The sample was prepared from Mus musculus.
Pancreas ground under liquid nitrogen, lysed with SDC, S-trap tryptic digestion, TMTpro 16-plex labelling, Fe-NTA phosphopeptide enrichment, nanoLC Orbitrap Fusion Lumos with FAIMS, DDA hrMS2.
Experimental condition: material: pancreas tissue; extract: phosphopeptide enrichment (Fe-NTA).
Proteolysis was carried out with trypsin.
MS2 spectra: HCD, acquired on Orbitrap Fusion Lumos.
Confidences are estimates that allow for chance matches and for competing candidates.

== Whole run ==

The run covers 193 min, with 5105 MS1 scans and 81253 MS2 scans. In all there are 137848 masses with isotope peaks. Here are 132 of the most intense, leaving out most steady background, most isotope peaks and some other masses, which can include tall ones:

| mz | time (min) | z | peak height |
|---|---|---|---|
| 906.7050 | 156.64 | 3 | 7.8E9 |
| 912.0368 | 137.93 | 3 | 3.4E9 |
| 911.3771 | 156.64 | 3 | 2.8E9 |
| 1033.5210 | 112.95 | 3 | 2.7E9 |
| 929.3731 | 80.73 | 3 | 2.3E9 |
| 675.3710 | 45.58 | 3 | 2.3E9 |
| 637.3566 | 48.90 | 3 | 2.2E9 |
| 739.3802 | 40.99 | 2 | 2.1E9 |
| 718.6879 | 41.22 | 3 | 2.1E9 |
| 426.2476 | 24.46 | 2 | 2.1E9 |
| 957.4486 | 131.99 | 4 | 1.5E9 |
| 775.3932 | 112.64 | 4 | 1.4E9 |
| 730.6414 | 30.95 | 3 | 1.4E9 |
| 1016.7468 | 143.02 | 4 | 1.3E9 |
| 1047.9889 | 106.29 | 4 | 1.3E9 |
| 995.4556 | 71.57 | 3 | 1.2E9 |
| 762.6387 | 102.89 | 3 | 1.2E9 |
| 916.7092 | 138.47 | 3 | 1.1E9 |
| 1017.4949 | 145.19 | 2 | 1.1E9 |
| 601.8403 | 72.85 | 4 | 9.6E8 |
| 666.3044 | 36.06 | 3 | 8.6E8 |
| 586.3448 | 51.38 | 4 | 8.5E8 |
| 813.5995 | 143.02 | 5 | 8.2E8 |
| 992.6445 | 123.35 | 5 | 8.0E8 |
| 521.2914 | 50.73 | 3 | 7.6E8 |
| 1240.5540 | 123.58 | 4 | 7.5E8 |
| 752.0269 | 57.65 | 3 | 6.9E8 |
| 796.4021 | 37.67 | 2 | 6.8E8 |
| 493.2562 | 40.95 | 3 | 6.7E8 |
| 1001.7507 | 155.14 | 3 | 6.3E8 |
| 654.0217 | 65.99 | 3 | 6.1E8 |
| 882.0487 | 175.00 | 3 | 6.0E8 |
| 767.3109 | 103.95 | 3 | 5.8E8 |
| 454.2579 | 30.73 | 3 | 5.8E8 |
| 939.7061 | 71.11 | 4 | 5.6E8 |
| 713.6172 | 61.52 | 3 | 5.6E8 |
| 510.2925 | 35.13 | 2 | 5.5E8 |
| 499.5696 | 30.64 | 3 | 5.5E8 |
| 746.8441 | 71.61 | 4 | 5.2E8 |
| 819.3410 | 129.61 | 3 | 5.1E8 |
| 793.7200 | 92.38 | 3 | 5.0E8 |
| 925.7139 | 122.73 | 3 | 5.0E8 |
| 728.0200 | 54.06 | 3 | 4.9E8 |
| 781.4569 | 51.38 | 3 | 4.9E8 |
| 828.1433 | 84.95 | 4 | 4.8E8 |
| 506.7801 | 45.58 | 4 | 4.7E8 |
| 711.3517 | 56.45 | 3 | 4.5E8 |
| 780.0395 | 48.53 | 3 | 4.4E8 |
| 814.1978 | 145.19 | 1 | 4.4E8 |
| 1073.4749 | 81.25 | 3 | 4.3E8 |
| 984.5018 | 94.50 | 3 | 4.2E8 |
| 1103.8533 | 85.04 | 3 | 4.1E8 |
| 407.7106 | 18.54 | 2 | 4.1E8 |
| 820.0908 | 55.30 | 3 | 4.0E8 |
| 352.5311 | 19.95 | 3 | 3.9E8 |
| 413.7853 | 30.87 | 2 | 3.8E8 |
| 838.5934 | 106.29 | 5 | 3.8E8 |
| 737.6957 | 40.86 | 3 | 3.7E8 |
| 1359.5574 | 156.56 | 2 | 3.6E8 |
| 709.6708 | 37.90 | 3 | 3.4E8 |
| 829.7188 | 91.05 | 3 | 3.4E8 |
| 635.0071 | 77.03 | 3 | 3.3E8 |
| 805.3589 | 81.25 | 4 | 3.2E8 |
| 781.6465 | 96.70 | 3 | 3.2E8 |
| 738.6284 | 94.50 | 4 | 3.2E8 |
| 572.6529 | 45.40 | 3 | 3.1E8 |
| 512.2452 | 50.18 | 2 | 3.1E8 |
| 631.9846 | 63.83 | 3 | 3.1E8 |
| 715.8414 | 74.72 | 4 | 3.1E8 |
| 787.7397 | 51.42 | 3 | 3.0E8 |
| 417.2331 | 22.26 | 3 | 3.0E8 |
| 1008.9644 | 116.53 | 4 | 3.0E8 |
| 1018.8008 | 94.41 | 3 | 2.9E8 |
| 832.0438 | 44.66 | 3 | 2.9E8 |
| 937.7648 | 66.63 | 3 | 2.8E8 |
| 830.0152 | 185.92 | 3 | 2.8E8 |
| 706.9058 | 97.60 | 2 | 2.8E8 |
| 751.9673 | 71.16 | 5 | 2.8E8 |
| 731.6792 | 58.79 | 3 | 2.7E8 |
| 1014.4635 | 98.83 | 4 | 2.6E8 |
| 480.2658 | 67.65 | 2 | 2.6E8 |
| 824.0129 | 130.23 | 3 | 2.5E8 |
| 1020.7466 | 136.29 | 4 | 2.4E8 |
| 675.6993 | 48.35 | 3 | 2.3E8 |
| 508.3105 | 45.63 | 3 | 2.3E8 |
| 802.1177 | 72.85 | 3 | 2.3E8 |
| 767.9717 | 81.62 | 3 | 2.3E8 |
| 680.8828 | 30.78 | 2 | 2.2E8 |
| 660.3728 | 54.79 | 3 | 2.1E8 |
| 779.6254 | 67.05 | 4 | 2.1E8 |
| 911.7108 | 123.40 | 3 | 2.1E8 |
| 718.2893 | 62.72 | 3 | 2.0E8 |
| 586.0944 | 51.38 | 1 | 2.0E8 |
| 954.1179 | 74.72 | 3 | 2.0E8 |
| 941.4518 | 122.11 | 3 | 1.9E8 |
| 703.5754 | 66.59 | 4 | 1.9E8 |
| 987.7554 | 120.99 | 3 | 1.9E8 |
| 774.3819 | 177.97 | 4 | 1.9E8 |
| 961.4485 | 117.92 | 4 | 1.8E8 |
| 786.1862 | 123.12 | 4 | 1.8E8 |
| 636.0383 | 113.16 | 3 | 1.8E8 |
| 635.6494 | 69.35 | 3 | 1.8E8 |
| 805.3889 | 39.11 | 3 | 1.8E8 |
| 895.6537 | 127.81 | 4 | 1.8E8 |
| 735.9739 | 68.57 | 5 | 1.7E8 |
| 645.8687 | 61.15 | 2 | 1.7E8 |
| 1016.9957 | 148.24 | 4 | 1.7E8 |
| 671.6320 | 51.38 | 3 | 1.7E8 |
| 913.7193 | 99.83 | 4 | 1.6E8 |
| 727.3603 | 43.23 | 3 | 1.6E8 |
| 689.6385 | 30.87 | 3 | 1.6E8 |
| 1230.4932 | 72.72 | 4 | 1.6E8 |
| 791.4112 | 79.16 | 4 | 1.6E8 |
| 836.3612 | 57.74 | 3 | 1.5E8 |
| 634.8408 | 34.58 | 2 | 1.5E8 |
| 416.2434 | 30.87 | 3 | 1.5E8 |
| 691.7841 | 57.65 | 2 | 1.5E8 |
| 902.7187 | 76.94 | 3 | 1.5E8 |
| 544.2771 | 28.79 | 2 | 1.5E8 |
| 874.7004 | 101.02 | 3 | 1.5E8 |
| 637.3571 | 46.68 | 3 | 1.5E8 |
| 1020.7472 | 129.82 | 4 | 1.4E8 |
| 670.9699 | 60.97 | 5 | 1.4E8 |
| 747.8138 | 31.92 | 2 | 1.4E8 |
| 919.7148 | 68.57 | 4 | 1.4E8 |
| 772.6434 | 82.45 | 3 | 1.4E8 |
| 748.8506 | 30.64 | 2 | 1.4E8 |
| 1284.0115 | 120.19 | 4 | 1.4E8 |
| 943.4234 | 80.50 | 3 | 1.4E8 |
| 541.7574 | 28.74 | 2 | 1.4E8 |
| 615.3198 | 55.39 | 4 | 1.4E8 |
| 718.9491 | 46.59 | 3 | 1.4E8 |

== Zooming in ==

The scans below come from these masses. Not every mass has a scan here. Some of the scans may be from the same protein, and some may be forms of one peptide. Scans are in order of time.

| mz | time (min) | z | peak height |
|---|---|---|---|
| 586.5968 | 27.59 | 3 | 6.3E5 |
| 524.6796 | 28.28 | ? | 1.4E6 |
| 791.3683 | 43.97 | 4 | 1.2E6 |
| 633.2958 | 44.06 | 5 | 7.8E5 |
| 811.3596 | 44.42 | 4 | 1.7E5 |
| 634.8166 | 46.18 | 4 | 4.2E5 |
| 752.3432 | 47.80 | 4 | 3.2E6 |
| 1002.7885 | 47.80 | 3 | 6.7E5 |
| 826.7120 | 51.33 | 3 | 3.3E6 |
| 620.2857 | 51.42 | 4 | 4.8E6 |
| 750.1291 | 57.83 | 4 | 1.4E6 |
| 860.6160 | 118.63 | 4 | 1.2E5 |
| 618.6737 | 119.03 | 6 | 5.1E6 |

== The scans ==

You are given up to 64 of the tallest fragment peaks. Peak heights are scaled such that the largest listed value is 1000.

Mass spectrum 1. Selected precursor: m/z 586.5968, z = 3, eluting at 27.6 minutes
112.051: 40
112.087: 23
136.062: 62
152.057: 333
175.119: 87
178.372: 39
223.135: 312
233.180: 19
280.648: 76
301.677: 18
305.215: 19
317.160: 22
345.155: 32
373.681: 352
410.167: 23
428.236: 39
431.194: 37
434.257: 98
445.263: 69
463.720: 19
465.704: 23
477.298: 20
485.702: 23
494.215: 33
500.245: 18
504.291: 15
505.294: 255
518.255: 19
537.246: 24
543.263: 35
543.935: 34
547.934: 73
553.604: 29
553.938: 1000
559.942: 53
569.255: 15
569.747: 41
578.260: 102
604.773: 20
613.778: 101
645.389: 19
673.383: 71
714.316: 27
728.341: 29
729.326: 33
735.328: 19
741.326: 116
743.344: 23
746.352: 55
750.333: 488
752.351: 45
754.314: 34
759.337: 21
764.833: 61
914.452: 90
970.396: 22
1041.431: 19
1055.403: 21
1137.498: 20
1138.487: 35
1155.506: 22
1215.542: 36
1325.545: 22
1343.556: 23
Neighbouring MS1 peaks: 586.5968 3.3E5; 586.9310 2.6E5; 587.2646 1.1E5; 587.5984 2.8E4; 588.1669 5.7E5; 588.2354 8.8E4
Hits:
1. (tmtpro)-EAPAGS(ph)DGEDGGRR (99%)
Protein: La-related protein 1 (Larp1, Q6ZQ58)
Explained peaks:
112.051: 40 (n/a)
112.087: 23 (immonium R-NH3)
136.062: 62 (n/a)
152.057: 333 (n/a)
175.119: 87 (y1+)
178.372: 39 (n/a)
223.135: 312 (y4++)
233.180: 19 (n/a)
280.648: 76 (y5++)
301.677: 18 (n/a)
305.215: 19 (whole tag)
317.160: 22 (n/a)
345.155: 32 (n/a)
373.681: 352 (y7++)
410.167: 23 (n/a)
428.236: 39 (y4-NH3+)
431.194: 37 (y8++)
434.257: 98 (b1+)
445.263: 69 (y4+)
463.720: 19 (n/a)
465.704: 23 (y9-H3PO4++)
477.298: 20 (a2+)
485.702: 23 (n/a)
494.215: 33 (y10-H3PO4++)
500.245: 18 (n/a)
504.291: 15 (n/a)
505.294: 255 (b2+)
518.255: 19 (n/a)
537.246: 24 (n/a)
543.263: 35 (y5-NH3+)
543.935: 34 (n/a)
547.934: 73 (n/a)
553.604: 29 (n/a)
553.938: 1000 (parent-H3PO4+++)
559.942: 53 (n/a)
569.255: 15 (n/a)
569.747: 41 (n/a)
578.260: 102 (y12-H3PO4++)
604.773: 20 (n/a)
613.778: 101 (y13-H3PO4++)
645.389: 19 (a4+)
673.383: 71 (b4+)
714.316: 27 (n/a)
728.341: 29 (y7-H2O+)
729.326: 33 (y7-NH3+)
735.328: 19 (n/a)
741.326: 116 (n/a)
743.344: 23 (b13-H3PO4++)
746.352: 55 (y7+)
750.333: 488 (n/a)
752.351: 45 (n/a)
754.314: 34 (n/a)
759.337: 21 (n/a)
764.833: 61 (n/a)
914.452: 90 (b7-H3PO4+)
970.396: 22 (n/a)
1041.431: 19 (n/a)
1055.403: 21 (n/a)
1137.498: 20 (n/a)
1138.487: 35 (n/a)
1155.506: 22 (y12-H3PO4+)
1215.542: 36 (b10-H3PO4+)
1325.545: 22 (n/a)
1343.556: 23 (n/a)

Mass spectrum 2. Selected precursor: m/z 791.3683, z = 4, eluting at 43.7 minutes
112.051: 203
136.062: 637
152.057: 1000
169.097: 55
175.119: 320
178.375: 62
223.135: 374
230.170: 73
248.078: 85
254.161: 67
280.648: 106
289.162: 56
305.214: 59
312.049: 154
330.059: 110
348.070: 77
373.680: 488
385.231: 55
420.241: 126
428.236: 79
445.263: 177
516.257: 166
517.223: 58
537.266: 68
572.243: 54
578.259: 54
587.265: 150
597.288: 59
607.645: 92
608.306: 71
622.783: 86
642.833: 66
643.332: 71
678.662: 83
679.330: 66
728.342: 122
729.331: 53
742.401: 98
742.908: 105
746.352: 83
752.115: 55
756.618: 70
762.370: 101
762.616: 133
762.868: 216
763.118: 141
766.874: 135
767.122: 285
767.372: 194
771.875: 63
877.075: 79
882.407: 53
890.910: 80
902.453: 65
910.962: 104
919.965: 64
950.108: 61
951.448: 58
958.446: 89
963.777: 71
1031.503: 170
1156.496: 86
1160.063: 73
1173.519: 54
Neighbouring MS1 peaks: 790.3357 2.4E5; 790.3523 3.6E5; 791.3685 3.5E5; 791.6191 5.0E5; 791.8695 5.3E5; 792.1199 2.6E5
Relative to scan 1, the neutral mass is about 1404.68 Da heavier. Recurring here: scan 1's y1+, y4+, y4++, y5++, y7+ and y7++.
Hits:
1. (tmtpro)-DGAERES(ph)PRPPAAAEAPAGSDGEDGGRR (90%)
Protein: La-related protein 1 (Larp1, Q6ZQ58)
Explained peaks:
112.051: 203 (n/a)
136.062: 637 (n/a)
152.057: 1000 (n/a)
169.097: 55 (int. PA)
175.119: 320 (y1+)
178.375: 62 (n/a)
223.135: 374 (y4++)
230.170: 73 (n/a)
248.078: 85 (n/a)
254.161: 67 (int. PR)
280.648: 106 (y5++)
289.162: 56 (n/a)
305.214: 59 (whole tag)
312.049: 154 (n/a)
330.059: 110 (n/a)
348.070: 77 (n/a)
373.680: 488 (y7++)
385.231: 55 (n/a)
420.241: 126 (b1+)
428.236: 79 (y4-NH3+)
445.263: 177 (y4+)
516.257: 166 (b7-H3PO4++)
517.223: 58 (n/a)
537.266: 68 (int. PPAAAE)
572.243: 54 (n/a)
578.259: 54 (y12-H2O++)
587.265: 150 (y12++)
597.288: 59 (b14+++)
607.645: 92 (n/a)
608.306: 71 (n/a)
622.783: 86 (y13++)
642.833: 66 (b9-H3PO4++)
643.332: 71 (b9-H3PO4++ isotope)
678.662: 83 (y21+++)
679.330: 66 (n/a)
728.342: 122 (y7-H2O+)
729.331: 53 (y7-NH3+)
742.401: 98 (n/a)
742.908: 105 (n/a)
746.352: 83 (y7+)
752.115: 55 (n/a)
756.618: 70 (n/a)
762.370: 101 (n/a)
762.616: 133 (n/a)
762.868: 216 (n/a)
763.118: 141 (n/a)
766.874: 135 (parent-H3PO4++++)
767.122: 285 (parent-H3PO4++++ isotope)
767.372: 194 (parent-H3PO4++++ 2nd isotope)
771.875: 63 (n/a)
877.075: 79 (n/a)
882.407: 53 (y19-NH3++)
890.910: 80 (y19++)
902.453: 65 (n/a)
910.962: 104 (b15-H3PO4++)
919.965: 64 (n/a)
950.108: 61 (n/a)
951.448: 58 (n/a)
958.446: 89 (n/a)
963.777: 71 (n/a)
1031.503: 170 (b7-H3PO4+)
1156.496: 86 (y12-NH3+)
1160.063: 73 (b21-H3PO4++)
1173.519: 54 (y12+)

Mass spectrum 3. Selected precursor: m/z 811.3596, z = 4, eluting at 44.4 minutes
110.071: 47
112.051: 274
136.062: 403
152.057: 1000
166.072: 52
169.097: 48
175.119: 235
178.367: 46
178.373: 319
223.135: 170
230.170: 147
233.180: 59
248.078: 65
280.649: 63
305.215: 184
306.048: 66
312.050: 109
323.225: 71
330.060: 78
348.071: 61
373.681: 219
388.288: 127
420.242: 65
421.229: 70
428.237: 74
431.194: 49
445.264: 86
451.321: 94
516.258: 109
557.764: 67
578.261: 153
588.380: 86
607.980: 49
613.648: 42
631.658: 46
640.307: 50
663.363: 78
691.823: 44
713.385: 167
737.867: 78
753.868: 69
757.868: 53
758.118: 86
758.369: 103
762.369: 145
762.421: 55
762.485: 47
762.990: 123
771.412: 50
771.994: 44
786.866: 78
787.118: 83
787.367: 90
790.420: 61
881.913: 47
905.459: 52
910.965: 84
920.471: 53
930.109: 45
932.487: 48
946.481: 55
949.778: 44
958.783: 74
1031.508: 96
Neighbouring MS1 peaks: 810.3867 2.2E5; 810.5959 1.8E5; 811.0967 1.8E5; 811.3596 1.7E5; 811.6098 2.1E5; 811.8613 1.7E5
Against scan 2, the neutral mass is about 79.97 Da heavier. The peaks in common include scan 2's b1+, y1+, y4+, y4++, y5++ and y7++.
Hits:
1. (tmtpro)-DGAERES(ph)PRPPAAAEAPAGS(ph)DGEDGGRR (90%)
Protein: La-related protein 1 (Larp1, Q6ZQ58)
Explained peaks:
110.071: 47 (n/a)
112.051: 274 (n/a)
136.062: 403 (n/a)
152.057: 1000 (n/a)
166.072: 52 (n/a)
169.097: 48 (n/a)
175.119: 235 (y1+)
178.367: 46 (n/a)
178.373: 319 (n/a)
223.135: 170 (y4++)
230.170: 147 (n/a)
233.180: 59 (n/a)
248.078: 65 (n/a)
280.649: 63 (y5++)
305.215: 184 (whole tag)
306.048: 66 (n/a)
312.050: 109 (n/a)
323.225: 71 (n/a)
330.060: 78 (n/a)
348.071: 61 (n/a)
373.681: 219 (y7++)
388.288: 127 (n/a)
420.242: 65 (b1+)
421.229: 70 (n/a)
428.237: 74 (y4-NH3+)
431.194: 49 (y8++)
445.264: 86 (y4+)
451.321: 94 (n/a)
516.258: 109 (b7-H3PO4++)
557.764: 67 (n/a)
578.261: 153 (y12-H3PO4++)
588.380: 86 (n/a)
607.980: 49 (n/a)
613.648: 42 (n/a)
631.658: 46 (n/a)
640.307: 50 (b15+++)
663.363: 78 (n/a)
691.823: 44 (b9++)
713.385: 167 (n/a)
737.867: 78 (n/a)
753.868: 69 (n/a)
757.868: 53 (n/a)
758.118: 86 (n/a)
758.369: 103 (n/a)
762.369: 145 (n/a)
762.421: 55 (n/a)
762.485: 47 (n/a)
762.990: 123 (n/a)
771.412: 50 (n/a)
771.994: 44 (n/a)
786.866: 78 (parent-H3PO4++++)
787.118: 83 (parent-H3PO4++++ isotope)
787.367: 90 (parent-H3PO4++++ 2nd isotope)
790.420: 61 (n/a)
881.913: 47 (y19-H3PO4++)
905.459: 52 (n/a)
910.965: 84 (b15-H3PO4++)
920.471: 53 (n/a)
930.109: 45 (n/a)
932.487: 48 (n/a)
946.481: 55 (b16-H3PO4++)
949.778: 44 (n/a)
958.783: 74 (n/a)
1031.508: 96 (b7-H3PO4+)

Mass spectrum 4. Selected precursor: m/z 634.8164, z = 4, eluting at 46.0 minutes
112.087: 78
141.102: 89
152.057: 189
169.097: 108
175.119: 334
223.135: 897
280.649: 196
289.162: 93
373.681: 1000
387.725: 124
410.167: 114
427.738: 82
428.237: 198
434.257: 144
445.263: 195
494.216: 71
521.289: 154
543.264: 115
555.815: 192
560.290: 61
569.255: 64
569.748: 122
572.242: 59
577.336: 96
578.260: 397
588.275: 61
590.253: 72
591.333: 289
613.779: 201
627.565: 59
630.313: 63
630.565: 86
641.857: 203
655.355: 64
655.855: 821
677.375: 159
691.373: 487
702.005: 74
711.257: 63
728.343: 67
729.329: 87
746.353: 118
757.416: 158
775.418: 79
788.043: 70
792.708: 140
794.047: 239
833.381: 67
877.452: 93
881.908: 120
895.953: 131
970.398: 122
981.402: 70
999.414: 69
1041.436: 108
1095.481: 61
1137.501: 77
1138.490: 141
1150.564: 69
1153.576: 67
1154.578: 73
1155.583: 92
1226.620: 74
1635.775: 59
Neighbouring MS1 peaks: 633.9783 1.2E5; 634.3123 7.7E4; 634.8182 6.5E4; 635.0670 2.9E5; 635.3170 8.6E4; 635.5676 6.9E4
Relative to scan 2, the neutral mass is about 626.21 Da lighter. The peaks in common include scan 2's y1+, y4+, y4++, y5++, y7+ and y7++.
Hits:
1. (tmtpro)-ESPRPPAAAEAPAGS(-h2o)DGEDGGRR (80%)
2. (tmtpro)-ESPRPPAAAEAPAGSD(-h2o)GEDGGRR (5%)
The doubt is over which residue is modified.
Protein: La-related protein 1 (Larp1, Q6ZQ58)
Explained peaks for the leading candidate:
112.087: 78 (immonium R-NH3)
141.102: 89 (int. PA-CO)
152.057: 189 (n/a)
169.097: 108 (int. PA)
175.119: 334 (y1+)
223.135: 897 (y4++)
280.649: 196 (y5++)
289.162: 93 (n/a)
373.681: 1000 (y7++)
387.725: 124 (b4++)
410.167: 114 (int. PAGS(-h2o)D)
427.738: 82 (b5-NH3++)
428.237: 198 (y4-NH3+)
434.257: 144 (b1+)
445.263: 195 (y4+)
494.216: 71 (y10++)
521.289: 154 (b2+)
543.264: 115 (y5-NH3+)
555.815: 192 (b8++)
560.290: 61 (y5+)
569.255: 64 (y12-H2O++)
569.748: 122 (y12-NH3++)
572.242: 59 (n/a)
577.336: 96 (n/a)
578.260: 397 (y12++)
588.275: 61 (y19+++)
590.253: 72 (n/a)
591.333: 289 (b9++)
613.779: 201 (y13++)
627.565: 59 (n/a)
630.313: 63 (parent-H2O++++)
630.565: 86 (parent-NH3++++)
641.857: 203 (n/a)
655.355: 64 (n/a)
655.855: 821 (b10++)
677.375: 159 (n/a)
691.373: 487 (b11++)
702.005: 74 (n/a)
711.257: 63 (n/a)
728.343: 67 (y7-H2O+)
729.329: 87 (y7-NH3+)
746.353: 118 (y7+)
757.416: 158 (b4-NH3+)
775.418: 79 (b13++)
788.043: 70 (b22+++)
792.708: 140 (n/a)
794.047: 239 (n/a)
833.381: 67 (y18++)
877.452: 93 (n/a)
881.908: 120 (y19++)
895.953: 131 (b16++)
970.398: 122 (y10-NH3+)
981.402: 70 (n/a)
999.414: 69 (n/a)
1041.436: 108 (y11-NH3+)
1095.481: 61 (n/a)
1137.501: 77 (y12-H2O+)
1138.490: 141 (y12-NH3+)
1150.564: 69 (n/a)
1153.576: 67 (n/a)
1154.578: 73 (n/a)
1155.583: 92 (n/a)
1226.620: 74 (n/a)
1635.775: 59 (n/a)

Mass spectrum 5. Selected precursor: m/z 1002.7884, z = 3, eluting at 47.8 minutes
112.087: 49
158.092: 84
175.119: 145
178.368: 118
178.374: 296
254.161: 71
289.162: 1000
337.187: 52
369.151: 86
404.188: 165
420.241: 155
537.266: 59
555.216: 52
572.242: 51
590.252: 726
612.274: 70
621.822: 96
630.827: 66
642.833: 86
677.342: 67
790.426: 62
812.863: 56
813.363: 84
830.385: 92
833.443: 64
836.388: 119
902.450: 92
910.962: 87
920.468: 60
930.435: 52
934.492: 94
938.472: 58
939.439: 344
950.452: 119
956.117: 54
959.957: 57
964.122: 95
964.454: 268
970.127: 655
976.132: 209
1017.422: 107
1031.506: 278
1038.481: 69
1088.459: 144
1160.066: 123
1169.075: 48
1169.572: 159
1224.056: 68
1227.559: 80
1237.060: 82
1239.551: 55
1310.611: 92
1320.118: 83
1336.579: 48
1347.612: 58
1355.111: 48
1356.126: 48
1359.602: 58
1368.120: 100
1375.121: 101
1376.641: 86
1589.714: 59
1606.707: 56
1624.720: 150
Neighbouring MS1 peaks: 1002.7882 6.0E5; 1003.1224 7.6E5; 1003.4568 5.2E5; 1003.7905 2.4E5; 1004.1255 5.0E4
Against scan 2, the neutral mass is about 156.10 Da lighter. The peaks in common include that scan's b1+ and y1+. Shifted by that mass, divided by the ion's charge: that scan's y4+ to 289.162 (y3+ here), y7+ to 590.252 (y6+ here), y12+ to 1017.422 (y11+ here), y19++ to 812.863 (y18++ here).
Hits:
1. (tmtpro)-DGAERES(ph)PRPPAAAEAPAGSDGEDGGR (90%)
Protein: La-related protein 1 (Larp1, Q6ZQ58)
Explained peaks:
112.087: 49 (immonium R-NH3)
158.092: 84 (y1-NH3+)
175.119: 145 (y1+)
178.368: 118 (n/a)
178.374: 296 (n/a)
254.161: 71 (int. PR)
289.162: 1000 (y3+)
337.187: 52 (int. PPAA)
369.151: 86 (n/a)
404.188: 165 (y4+)
420.241: 155 (b1+)
537.266: 59 (int. PPAAAE)
555.216: 52 (n/a)
572.242: 51 (y6-H2O+)
590.252: 726 (y6+)
612.274: 70 (n/a)
621.822: 96 (n/a)
630.827: 66 (n/a)
642.833: 86 (b9-H3PO4++)
677.342: 67 (b4+)
790.426: 62 (n/a)
812.863: 56 (y18++)
813.363: 84 (y18++ isotope)
830.385: 92 (n/a)
833.443: 64 (b5+)
836.388: 119 (n/a)
902.450: 92 (n/a)
910.962: 87 (b15-H3PO4++)
920.468: 60 (n/a)
930.435: 52 (y20-H2O++)
934.492: 94 (n/a)
938.472: 58 (n/a)
939.439: 344 (y20++)
950.452: 119 (n/a)
956.117: 54 (n/a)
959.957: 57 (b15++)
964.122: 95 (n/a)
964.454: 268 (n/a)
970.127: 655 (parent-H3PO4+++)
976.132: 209 (n/a)
1017.422: 107 (y11+)
1031.506: 278 (b7-H3PO4+)
1038.481: 69 (y22-H3PO4++)
1088.459: 144 (y12+)
1160.066: 123 (b21-H3PO4++)
1169.075: 48 (n/a)
1169.572: 159 (n/a)
1224.056: 68 (n/a)
1227.559: 80 (n/a)
1237.060: 82 (n/a)
1239.551: 55 (n/a)
1310.611: 92 (b24-H3PO4++)
1320.118: 83 (n/a)
1336.579: 48 (n/a)
1347.612: 58 (n/a)
1355.111: 48 (n/a)
1356.126: 48 (n/a)
1359.602: 58 (n/a)
1368.120: 100 (n/a)
1375.121: 101 (n/a)
1376.641: 86 (n/a)
1589.714: 59 (n/a)
1606.707: 56 (y18-H2O+)
1624.720: 150 (y18+)

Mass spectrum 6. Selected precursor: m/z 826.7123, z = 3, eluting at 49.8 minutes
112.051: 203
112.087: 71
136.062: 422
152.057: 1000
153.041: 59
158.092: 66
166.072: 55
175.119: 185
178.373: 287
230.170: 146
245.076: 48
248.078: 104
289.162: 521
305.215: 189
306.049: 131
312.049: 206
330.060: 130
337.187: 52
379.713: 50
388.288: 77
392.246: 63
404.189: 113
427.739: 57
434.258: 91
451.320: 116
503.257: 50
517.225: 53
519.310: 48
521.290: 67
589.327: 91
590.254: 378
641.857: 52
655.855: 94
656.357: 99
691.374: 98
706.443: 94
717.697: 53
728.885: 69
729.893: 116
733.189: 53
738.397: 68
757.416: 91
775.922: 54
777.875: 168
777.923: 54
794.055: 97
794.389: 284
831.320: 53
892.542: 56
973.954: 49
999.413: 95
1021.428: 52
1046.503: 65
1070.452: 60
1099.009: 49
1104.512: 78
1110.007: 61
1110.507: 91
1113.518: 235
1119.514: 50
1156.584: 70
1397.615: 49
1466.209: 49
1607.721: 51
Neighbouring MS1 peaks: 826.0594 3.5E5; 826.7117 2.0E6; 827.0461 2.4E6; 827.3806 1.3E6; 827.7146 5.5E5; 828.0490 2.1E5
Against scan 5, the neutral mass is about 528.23 Da lighter. Shared peaks include that scan's y1+, y3+, y4+ and y6+.
Hits:
1. (tmtpro)-ESPRPPAAAEAPAGS(ph)DGEDGGR (90%)
Protein: La-related protein 1 (Larp1, Q6ZQ58)
Explained peaks:
112.051: 203 (n/a)
112.087: 71 (immonium R-NH3)
136.062: 422 (n/a)
152.057: 1000 (n/a)
153.041: 59 (n/a)
158.092: 66 (y1-NH3+)
166.072: 55 (n/a)
175.119: 185 (y1+)
178.373: 287 (n/a)
230.170: 146 (n/a)
245.076: 48 (n/a)
248.078: 104 (n/a)
289.162: 521 (y3+)
305.215: 189 (whole tag)
306.049: 131 (n/a)
312.049: 206 (n/a)
330.060: 130 (n/a)
337.187: 52 (int. PPAA)
379.713: 50 (n/a)
388.288: 77 (n/a)
392.246: 63 (n/a)
404.189: 113 (y4+)
427.739: 57 (b5-NH3++)
434.258: 91 (b1+)
451.320: 116 (n/a)
503.257: 50 (n/a)
517.225: 53 (n/a)
519.310: 48 (n/a)
521.290: 67 (b2+)
589.327: 91 (n/a)
590.254: 378 (y6+)
641.857: 52 (n/a)
655.855: 94 (b10++)
656.357: 99 (b10++ isotope)
691.374: 98 (b11++)
706.443: 94 (n/a)
717.697: 53 (n/a)
728.885: 69 (n/a)
729.893: 116 (n/a)
733.189: 53 (n/a)
738.397: 68 (n/a)
757.416: 91 (b4-NH3+)
775.922: 54 (n/a)
777.875: 168 (n/a)
777.923: 54 (n/a)
794.055: 97 (parent-H3PO4+++)
794.389: 284 (n/a)
831.320: 53 (y9-H3PO4+)
892.542: 56 (n/a)
973.954: 49 (y21-H3PO4++)
999.413: 95 (y11-H3PO4+)
1021.428: 52 (n/a)
1046.503: 65 (b19-H3PO4++)
1070.452: 60 (y12-H3PO4+)
1099.009: 49 (n/a)
1104.512: 78 (n/a)
1110.007: 61 (n/a)
1110.507: 91 (n/a)
1113.518: 235 (n/a)
1119.514: 50 (n/a)
1156.584: 70 (n/a)
1397.615: 49 (n/a)
1466.209: 49 (n/a)
1607.721: 51 (n/a)

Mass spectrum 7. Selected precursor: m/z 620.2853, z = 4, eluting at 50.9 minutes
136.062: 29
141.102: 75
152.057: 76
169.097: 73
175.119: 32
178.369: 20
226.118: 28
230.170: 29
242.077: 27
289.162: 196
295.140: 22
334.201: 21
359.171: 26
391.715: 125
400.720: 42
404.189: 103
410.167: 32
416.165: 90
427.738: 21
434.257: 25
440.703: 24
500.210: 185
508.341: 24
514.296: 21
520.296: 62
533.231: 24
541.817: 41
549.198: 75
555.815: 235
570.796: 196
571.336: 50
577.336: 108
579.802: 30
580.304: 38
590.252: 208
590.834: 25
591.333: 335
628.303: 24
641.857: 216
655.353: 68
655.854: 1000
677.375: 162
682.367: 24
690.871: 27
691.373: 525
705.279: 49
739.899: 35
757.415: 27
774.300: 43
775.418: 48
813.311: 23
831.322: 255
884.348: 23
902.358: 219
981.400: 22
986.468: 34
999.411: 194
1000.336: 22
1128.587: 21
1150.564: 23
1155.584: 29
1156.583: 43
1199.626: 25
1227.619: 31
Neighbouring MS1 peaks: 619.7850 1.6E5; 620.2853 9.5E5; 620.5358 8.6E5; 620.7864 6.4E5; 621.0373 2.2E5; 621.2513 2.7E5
The same neutral mass as scan 6, at another charge. The peaks in common include scan 6's b1+, b10++, b11++, y1+, y3+, y4+ and y6+.
Hits:
1. (tmtpro)-ESPRPPAAAEAPAGS(ph)DGEDGGR (99%)
Protein: La-related protein 1 (Larp1, Q6ZQ58)
Explained peaks:
136.062: 29 (n/a)
141.102: 75 (int. PA-CO)
152.057: 76 (n/a)
169.097: 73 (int. PA)
175.119: 32 (y1+)
178.369: 20 (n/a)
226.118: 28 (int. PAG)
230.170: 29 (n/a)
242.077: 27 (n/a)
289.162: 196 (y3+)
295.140: 22 (n/a)
334.201: 21 (n/a)
359.171: 26 (n/a)
391.715: 125 (n/a)
400.720: 42 (n/a)
404.189: 103 (y4+)
410.167: 32 (n/a)
416.165: 90 (y9-H3PO4++)
427.738: 21 (b5-NH3++)
434.257: 25 (b1+)
440.703: 24 (n/a)
500.210: 185 (y11-H3PO4++)
508.341: 24 (n/a)
514.296: 21 (n/a)
520.296: 62 (b7++)
533.231: 24 (y5+)
541.817: 41 (n/a)
549.198: 75 (y11++)
555.815: 235 (b8++)
570.796: 196 (n/a)
571.336: 50 (n/a)
577.336: 108 (n/a)
579.802: 30 (n/a)
580.304: 38 (n/a)
590.252: 208 (y6+)
590.834: 25 (n/a)
591.333: 335 (b9++)
628.303: 24 (n/a)
641.857: 216 (n/a)
655.353: 68 (n/a)
655.854: 1000 (b10++)
677.375: 162 (n/a)
682.367: 24 (b11-H2O++)
690.871: 27 (n/a)
691.373: 525 (b11++)
705.279: 49 (y7+)
739.899: 35 (b12++)
757.415: 27 (b4-NH3+)
774.300: 43 (y8-H3PO4+)
775.418: 48 (b13++)
813.311: 23 (n/a)
831.322: 255 (y9-H3PO4+)
884.348: 23 (n/a)
902.358: 219 (y10-H3PO4+)
981.400: 22 (n/a)
986.468: 34 (n/a)
999.411: 194 (y11-H3PO4+)
1000.336: 22 (y10+)
1128.587: 21 (n/a)
1150.564: 23 (n/a)
1155.584: 29 (n/a)
1156.583: 43 (n/a)
1199.626: 25 (n/a)
1227.619: 31 (n/a)

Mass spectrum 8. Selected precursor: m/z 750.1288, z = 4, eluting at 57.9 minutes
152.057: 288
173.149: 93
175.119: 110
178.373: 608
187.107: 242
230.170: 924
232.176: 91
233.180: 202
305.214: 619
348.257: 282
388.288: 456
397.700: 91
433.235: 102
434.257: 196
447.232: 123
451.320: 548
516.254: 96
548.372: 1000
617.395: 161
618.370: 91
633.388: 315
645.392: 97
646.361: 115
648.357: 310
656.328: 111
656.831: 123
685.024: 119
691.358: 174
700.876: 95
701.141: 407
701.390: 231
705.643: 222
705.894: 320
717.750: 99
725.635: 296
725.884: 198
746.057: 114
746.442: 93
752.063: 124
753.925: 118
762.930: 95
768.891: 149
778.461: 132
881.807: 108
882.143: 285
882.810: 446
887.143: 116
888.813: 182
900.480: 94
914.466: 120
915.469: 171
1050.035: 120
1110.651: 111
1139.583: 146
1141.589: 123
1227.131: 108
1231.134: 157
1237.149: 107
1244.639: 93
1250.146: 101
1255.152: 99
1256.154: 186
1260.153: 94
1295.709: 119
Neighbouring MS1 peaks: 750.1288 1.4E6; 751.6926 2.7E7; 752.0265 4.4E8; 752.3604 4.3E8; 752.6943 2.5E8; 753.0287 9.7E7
Hits:
1. (tmtpro)-EQEK(tmtpro)GDGS(ph)DSK(tmtpro)ES(ph)PK(tmtpro) (95%)
Protein: La-related protein 1 (Larp1, Q6ZQ58)
Explained peaks:
152.057: 288 (n/a)
173.149: 93 (n/a)
175.119: 110 (n/a)
178.373: 608 (n/a)
187.107: 242 (n/a)
230.170: 924 (n/a)
232.176: 91 (n/a)
233.180: 202 (n/a)
305.214: 619 (whole tag)
348.257: 282 (n/a)
388.288: 456 (n/a)
397.700: 91 (n/a)
433.235: 102 (n/a)
434.257: 196 (b1+)
447.232: 123 (n/a)
451.320: 548 (y1+)
516.254: 96 (n/a)
548.372: 1000 (y2+)
617.395: 161 (y3-H3PO4+)
618.370: 91 (n/a)
633.388: 315 (y6-H3PO4++)
645.392: 97 (n/a)
646.361: 115 (n/a)
648.357: 310 (b6++)
656.328: 111 (n/a)
656.831: 123 (n/a)
685.024: 119 (n/a)
691.358: 174 (b3+)
700.876: 95 (n/a)
701.141: 407 (n/a)
701.390: 231 (n/a)
705.643: 222 (n/a)
705.894: 320 (n/a)
717.750: 99 (n/a)
725.635: 296 (parent-H3PO4++++)
725.884: 198 (parent-H3PO4++++ isotope)
746.057: 114 (n/a)
746.442: 93 (y4-H3PO4+)
752.063: 124 (n/a)
753.925: 118 (n/a)
762.930: 95 (n/a)
768.891: 149 (b9-H3PO4++)
778.461: 132 (n/a)
881.807: 108 (n/a)
882.143: 285 (n/a)
882.810: 446 (n/a)
887.143: 116 (n/a)
888.813: 182 (n/a)
900.480: 94 (n/a)
914.466: 120 (n/a)
915.469: 171 (n/a)
1050.035: 120 (n/a)
1110.651: 111 (n/a)
1139.583: 146 (n/a)
1141.589: 123 (n/a)
1227.131: 108 (n/a)
1231.134: 157 (n/a)
1237.149: 107 (n/a)
1244.639: 93 (n/a)
1250.146: 101 (n/a)
1255.152: 99 (n/a)
1256.154: 186 (n/a)
1260.153: 94 (n/a)
1295.709: 119 (b6+)

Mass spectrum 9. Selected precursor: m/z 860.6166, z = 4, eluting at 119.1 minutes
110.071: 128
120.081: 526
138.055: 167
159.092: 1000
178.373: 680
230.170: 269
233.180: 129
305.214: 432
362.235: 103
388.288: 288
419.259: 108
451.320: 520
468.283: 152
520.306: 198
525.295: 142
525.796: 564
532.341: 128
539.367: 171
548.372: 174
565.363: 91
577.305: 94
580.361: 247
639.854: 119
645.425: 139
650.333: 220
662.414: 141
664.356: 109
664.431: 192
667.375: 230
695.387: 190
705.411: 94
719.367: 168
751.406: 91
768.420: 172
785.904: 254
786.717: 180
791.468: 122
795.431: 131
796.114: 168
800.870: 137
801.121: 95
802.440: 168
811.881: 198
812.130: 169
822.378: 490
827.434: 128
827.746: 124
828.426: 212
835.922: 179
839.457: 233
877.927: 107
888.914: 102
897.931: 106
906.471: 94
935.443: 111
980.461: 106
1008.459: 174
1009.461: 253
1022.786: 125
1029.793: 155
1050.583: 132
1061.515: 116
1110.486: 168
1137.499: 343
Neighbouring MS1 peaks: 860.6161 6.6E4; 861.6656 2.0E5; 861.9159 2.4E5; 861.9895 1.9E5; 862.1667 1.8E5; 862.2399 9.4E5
Hits:
1. (tmtpro)-NTFTAWS(ph)EEGS(ph)DY(ph)EIDDRDVNK(tmtpro) (70%)
2. (tmtpro)-NTFT(ph)AWS(ph)EEGS(ph)DYEIDDRDVNK(tmtpro) (20%)
The doubt is over which residue is modified.
Protein: a variant or close relative of La-related protein 1 (Larp1, Q6ZQ58)
Explained peaks for the leading candidate:
110.071: 128 (n/a)
120.081: 526 (immonium F)
138.055: 167 (n/a)
159.092: 1000 (immonium W)
178.373: 680 (n/a)
230.170: 269 (n/a)
233.180: 129 (n/a)
305.214: 432 (whole tag)
362.235: 103 (n/a)
388.288: 288 (n/a)
419.259: 108 (b1+)
451.320: 520 (y1+)
468.283: 152 (y5++)
520.306: 198 (b2+)
525.295: 142 (n/a)
525.796: 564 (y6++)
532.341: 128 (n/a)
539.367: 171 (n/a)
548.372: 174 (n/a)
565.363: 91 (y2+)
577.305: 94 (n/a)
580.361: 247 (n/a)
639.854: 119 (y8++)
645.425: 139 (n/a)
650.333: 220 (n/a)
662.414: 141 (n/a)
664.356: 109 (n/a)
664.431: 192 (y3+)
667.375: 230 (b3+)
695.387: 190 (n/a)
705.411: 94 (n/a)
719.367: 168 (n/a)
751.406: 91 (n/a)
768.420: 172 (b4+)
785.904: 254 (n/a)
786.717: 180 (n/a)
791.468: 122 (n/a)
795.431: 131 (n/a)
796.114: 168 (n/a)
800.870: 137 (n/a)
801.121: 95 (n/a)
802.440: 168 (n/a)
811.881: 198 (n/a)
812.130: 169 (n/a)
822.378: 490 (n/a)
827.434: 128 (n/a)
827.746: 124 (n/a)
828.426: 212 (n/a)
835.922: 179 (n/a)
839.457: 233 (b5+)
877.927: 107 (n/a)
888.914: 102 (n/a)
897.931: 106 (n/a)
906.471: 94 (n/a)
935.443: 111 (n/a)
980.461: 106 (n/a)
1008.459: 174 (n/a)
1009.461: 253 (n/a)
1022.786: 125 (n/a)
1029.793: 155 (n/a)
1050.583: 132 (y6+)
1061.515: 116 (n/a)
1110.486: 168 (n/a)
1137.499: 343 (n/a)

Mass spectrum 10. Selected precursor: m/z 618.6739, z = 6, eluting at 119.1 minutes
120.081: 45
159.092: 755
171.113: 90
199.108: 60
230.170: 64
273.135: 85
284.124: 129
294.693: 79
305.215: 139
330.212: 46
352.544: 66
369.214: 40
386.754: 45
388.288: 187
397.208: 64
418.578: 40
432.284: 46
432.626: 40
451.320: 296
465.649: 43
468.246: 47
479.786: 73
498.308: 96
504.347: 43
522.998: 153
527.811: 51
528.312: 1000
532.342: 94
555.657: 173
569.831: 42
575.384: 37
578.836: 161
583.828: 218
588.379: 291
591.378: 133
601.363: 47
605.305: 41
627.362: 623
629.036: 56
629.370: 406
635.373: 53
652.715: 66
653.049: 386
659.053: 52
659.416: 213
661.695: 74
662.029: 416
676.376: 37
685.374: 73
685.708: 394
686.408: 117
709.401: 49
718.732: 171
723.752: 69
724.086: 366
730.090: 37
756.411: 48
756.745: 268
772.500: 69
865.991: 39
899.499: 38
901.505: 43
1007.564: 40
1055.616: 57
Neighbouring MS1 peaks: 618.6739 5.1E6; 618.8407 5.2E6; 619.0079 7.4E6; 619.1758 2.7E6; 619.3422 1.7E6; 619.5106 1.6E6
Hits:
1. (tmtpro)-K(tmtpro)GS(ph)K(tmtpro)VGDFGDAVNWPTPGEIAHK(tmtpro) (98%)
Protein: La-related protein 1 (Larp1, Q6ZQ58)
Explained peaks:
120.081: 45 (immonium F)
159.092: 755 (immonium W)
171.113: 90 (int. AV)
199.108: 60 (int. PT)
230.170: 64 (n/a)
273.135: 85 (n/a)
284.124: 129 (int. PGE)
294.693: 79 (y2++)
305.215: 139 (whole tag)
330.212: 46 (y3++)
352.544: 66 (y7+++)
369.214: 40 (n/a)
386.754: 45 (y4++)
388.288: 187 (n/a)
397.208: 64 (int. PGEI)
418.578: 40 (y9+++)
432.284: 46 (b3-H3PO4++)
432.626: 40 (n/a)
451.320: 296 (y1+)
465.649: 43 (n/a)
468.246: 47 (int. PGEIA)
479.786: 73 (y6++)
498.308: 96 (b5+++)
504.347: 43 (n/a)
522.998: 153 (n/a)
527.811: 51 (n/a)
528.312: 1000 (y7++)
532.342: 94 (n/a)
555.657: 173 (b7+++)
569.831: 42 (y8-H2O++)
575.384: 37 (n/a)
578.836: 161 (y8++)
583.828: 218 (n/a)
588.379: 291 (y2+)
591.378: 133 (n/a)
601.363: 47 (n/a)
605.305: 41 (int. PGEIAH)
627.362: 623 (y9++)
629.036: 56 (n/a)
629.370: 406 (n/a)
635.373: 53 (n/a)
652.715: 66 (n/a)
653.049: 386 (n/a)
659.053: 52 (n/a)
659.416: 213 (y3+)
661.695: 74 (n/a)
662.029: 416 (b10+++)
676.376: 37 (n/a)
685.374: 73 (n/a)
685.708: 394 (b11+++)
686.408: 117 (n/a)
709.401: 49 (n/a)
718.732: 171 (b12+++)
723.752: 69 (n/a)
724.086: 366 (n/a)
730.090: 37 (n/a)
756.411: 48 (n/a)
756.745: 268 (b13+++)
772.500: 69 (y4+)
865.991: 39 (n/a)
899.499: 38 (n/a)
901.505: 43 (n/a)
1007.564: 40 (n/a)
1055.616: 57 (y7+)

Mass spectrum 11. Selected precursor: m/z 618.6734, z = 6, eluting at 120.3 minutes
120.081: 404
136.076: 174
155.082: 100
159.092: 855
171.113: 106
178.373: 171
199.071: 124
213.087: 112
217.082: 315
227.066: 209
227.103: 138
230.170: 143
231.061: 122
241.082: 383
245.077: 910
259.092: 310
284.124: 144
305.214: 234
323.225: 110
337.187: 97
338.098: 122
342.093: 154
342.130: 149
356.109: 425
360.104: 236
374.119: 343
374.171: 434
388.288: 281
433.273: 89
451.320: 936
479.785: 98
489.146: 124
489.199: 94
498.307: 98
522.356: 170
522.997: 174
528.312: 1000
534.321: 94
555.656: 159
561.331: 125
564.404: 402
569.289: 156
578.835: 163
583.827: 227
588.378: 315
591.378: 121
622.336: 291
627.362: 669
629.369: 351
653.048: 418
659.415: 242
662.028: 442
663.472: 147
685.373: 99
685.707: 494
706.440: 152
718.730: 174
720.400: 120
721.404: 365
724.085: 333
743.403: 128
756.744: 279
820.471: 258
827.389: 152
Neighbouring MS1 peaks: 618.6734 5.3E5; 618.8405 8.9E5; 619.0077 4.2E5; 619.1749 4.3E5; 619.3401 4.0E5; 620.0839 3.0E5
The same precursor as scan 10. The peaks in common include scan 10's b13+++, y1+, y2+, y3+, y6++, y7++, y8++ and y9++.
Hits:
1. (tmtpro)-K(tmtpro)GS(ph)K(tmtpro)VGDFGDAVNWPTPGEIAHK(tmtpro) (99%)
Protein: La-related protein 1 (Larp1, Q6ZQ58)
Explained peaks:
120.081: 404 (immonium F)
136.076: 174 (n/a)
155.082: 100 (n/a)
159.092: 855 (immonium W)
171.113: 106 (n/a)
178.373: 171 (n/a)
199.071: 124 (n/a)
213.087: 112 (n/a)
217.082: 315 (n/a)
227.066: 209 (n/a)
227.103: 138 (n/a)
230.170: 143 (n/a)
231.061: 122 (n/a)
241.082: 383 (n/a)
245.077: 910 (n/a)
259.092: 310 (n/a)
284.124: 144 (int. PGE)
305.214: 234 (whole tag)
323.225: 110 (n/a)
337.187: 97 (n/a)
338.098: 122 (n/a)
342.093: 154 (n/a)
342.130: 149 (n/a)
356.109: 425 (n/a)
360.104: 236 (n/a)
374.119: 343 (n/a)
374.171: 434 (n/a)
388.288: 281 (n/a)
433.273: 89 (n/a)
451.320: 936 (y1+)
479.785: 98 (y6++)
489.146: 124 (n/a)
489.199: 94 (n/a)
498.307: 98 (b5+++)
522.356: 170 (n/a)
522.997: 174 (n/a)
528.312: 1000 (y7++)
534.321: 94 (n/a)
555.656: 159 (b7+++)
561.331: 125 (n/a)
564.404: 402 (n/a)
569.289: 156 (n/a)
578.835: 163 (y8++)
583.827: 227 (n/a)
588.378: 315 (y2+)
591.378: 121 (n/a)
622.336: 291 (n/a)
627.362: 669 (y9++)
629.369: 351 (n/a)
653.048: 418 (n/a)
659.415: 242 (y3+)
662.028: 442 (b10+++)
663.472: 147 (n/a)
685.373: 99 (n/a)
685.707: 494 (b11+++)
706.440: 152 (n/a)
718.730: 174 (b12+++)
720.400: 120 (y10++)
721.404: 365 (n/a)
724.085: 333 (n/a)
743.403: 128 (n/a)
756.744: 279 (b13+++)
820.471: 258 (n/a)
827.389: 152 (n/a)

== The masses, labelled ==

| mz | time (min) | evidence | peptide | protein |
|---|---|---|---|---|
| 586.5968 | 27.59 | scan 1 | (tmtpro)-EAPAGS(ph)DGEDGGRR | Larp1 |
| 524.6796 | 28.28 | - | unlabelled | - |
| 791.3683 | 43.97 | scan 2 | (tmtpro)-DGAERES(ph)PRPPAAAEAPAGSDGEDGGRR | Larp1 |
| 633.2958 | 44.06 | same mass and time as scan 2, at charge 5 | (tmtpro)-DGAERES(ph)PRPPAAAEAPAGSDGEDGGRR | Larp1 |
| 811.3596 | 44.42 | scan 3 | (tmtpro)-DGAERES(ph)PRPPAAAEAPAGS(ph)DGEDGGRR | Larp1 |
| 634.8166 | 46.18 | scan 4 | (tmtpro)-ESPRPPAAAEAPAGS(-h2o)DGEDGGRR (site uncertain) | Larp1 |
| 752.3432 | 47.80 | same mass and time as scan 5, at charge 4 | (tmtpro)-DGAERES(ph)PRPPAAAEAPAGSDGEDGGR | Larp1 |
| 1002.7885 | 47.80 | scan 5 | (tmtpro)-DGAERES(ph)PRPPAAAEAPAGSDGEDGGR | Larp1 |
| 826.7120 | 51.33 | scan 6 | (tmtpro)-ESPRPPAAAEAPAGS(ph)DGEDGGR | Larp1 |
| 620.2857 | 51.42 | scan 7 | (tmtpro)-ESPRPPAAAEAPAGS(ph)DGEDGGR | Larp1 |
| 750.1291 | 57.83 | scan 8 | (tmtpro)-EQEK(tmtpro)GDGS(ph)DSK(tmtpro)ES(ph)PK(tmtpro) | Larp1 |
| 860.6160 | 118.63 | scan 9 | (tmtpro)-NTFTAWS(ph)EEGS(ph)DY(ph)EIDDRDVNK(tmtpro) (site uncertain) | a variant or close relative of Larp1 |
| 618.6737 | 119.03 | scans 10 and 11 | (tmtpro)-K(tmtpro)GS(ph)K(tmtpro)VGDFGDAVNWPTPGEIAHK(tmtpro) | Larp1 |

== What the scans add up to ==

- Scans 1, 2, 3, 4, 5, 6, 7, 8, 9, 10 and 11: 8 peptides of La-related protein 1 (Larp1, Q6ZQ58) or of its close relatives.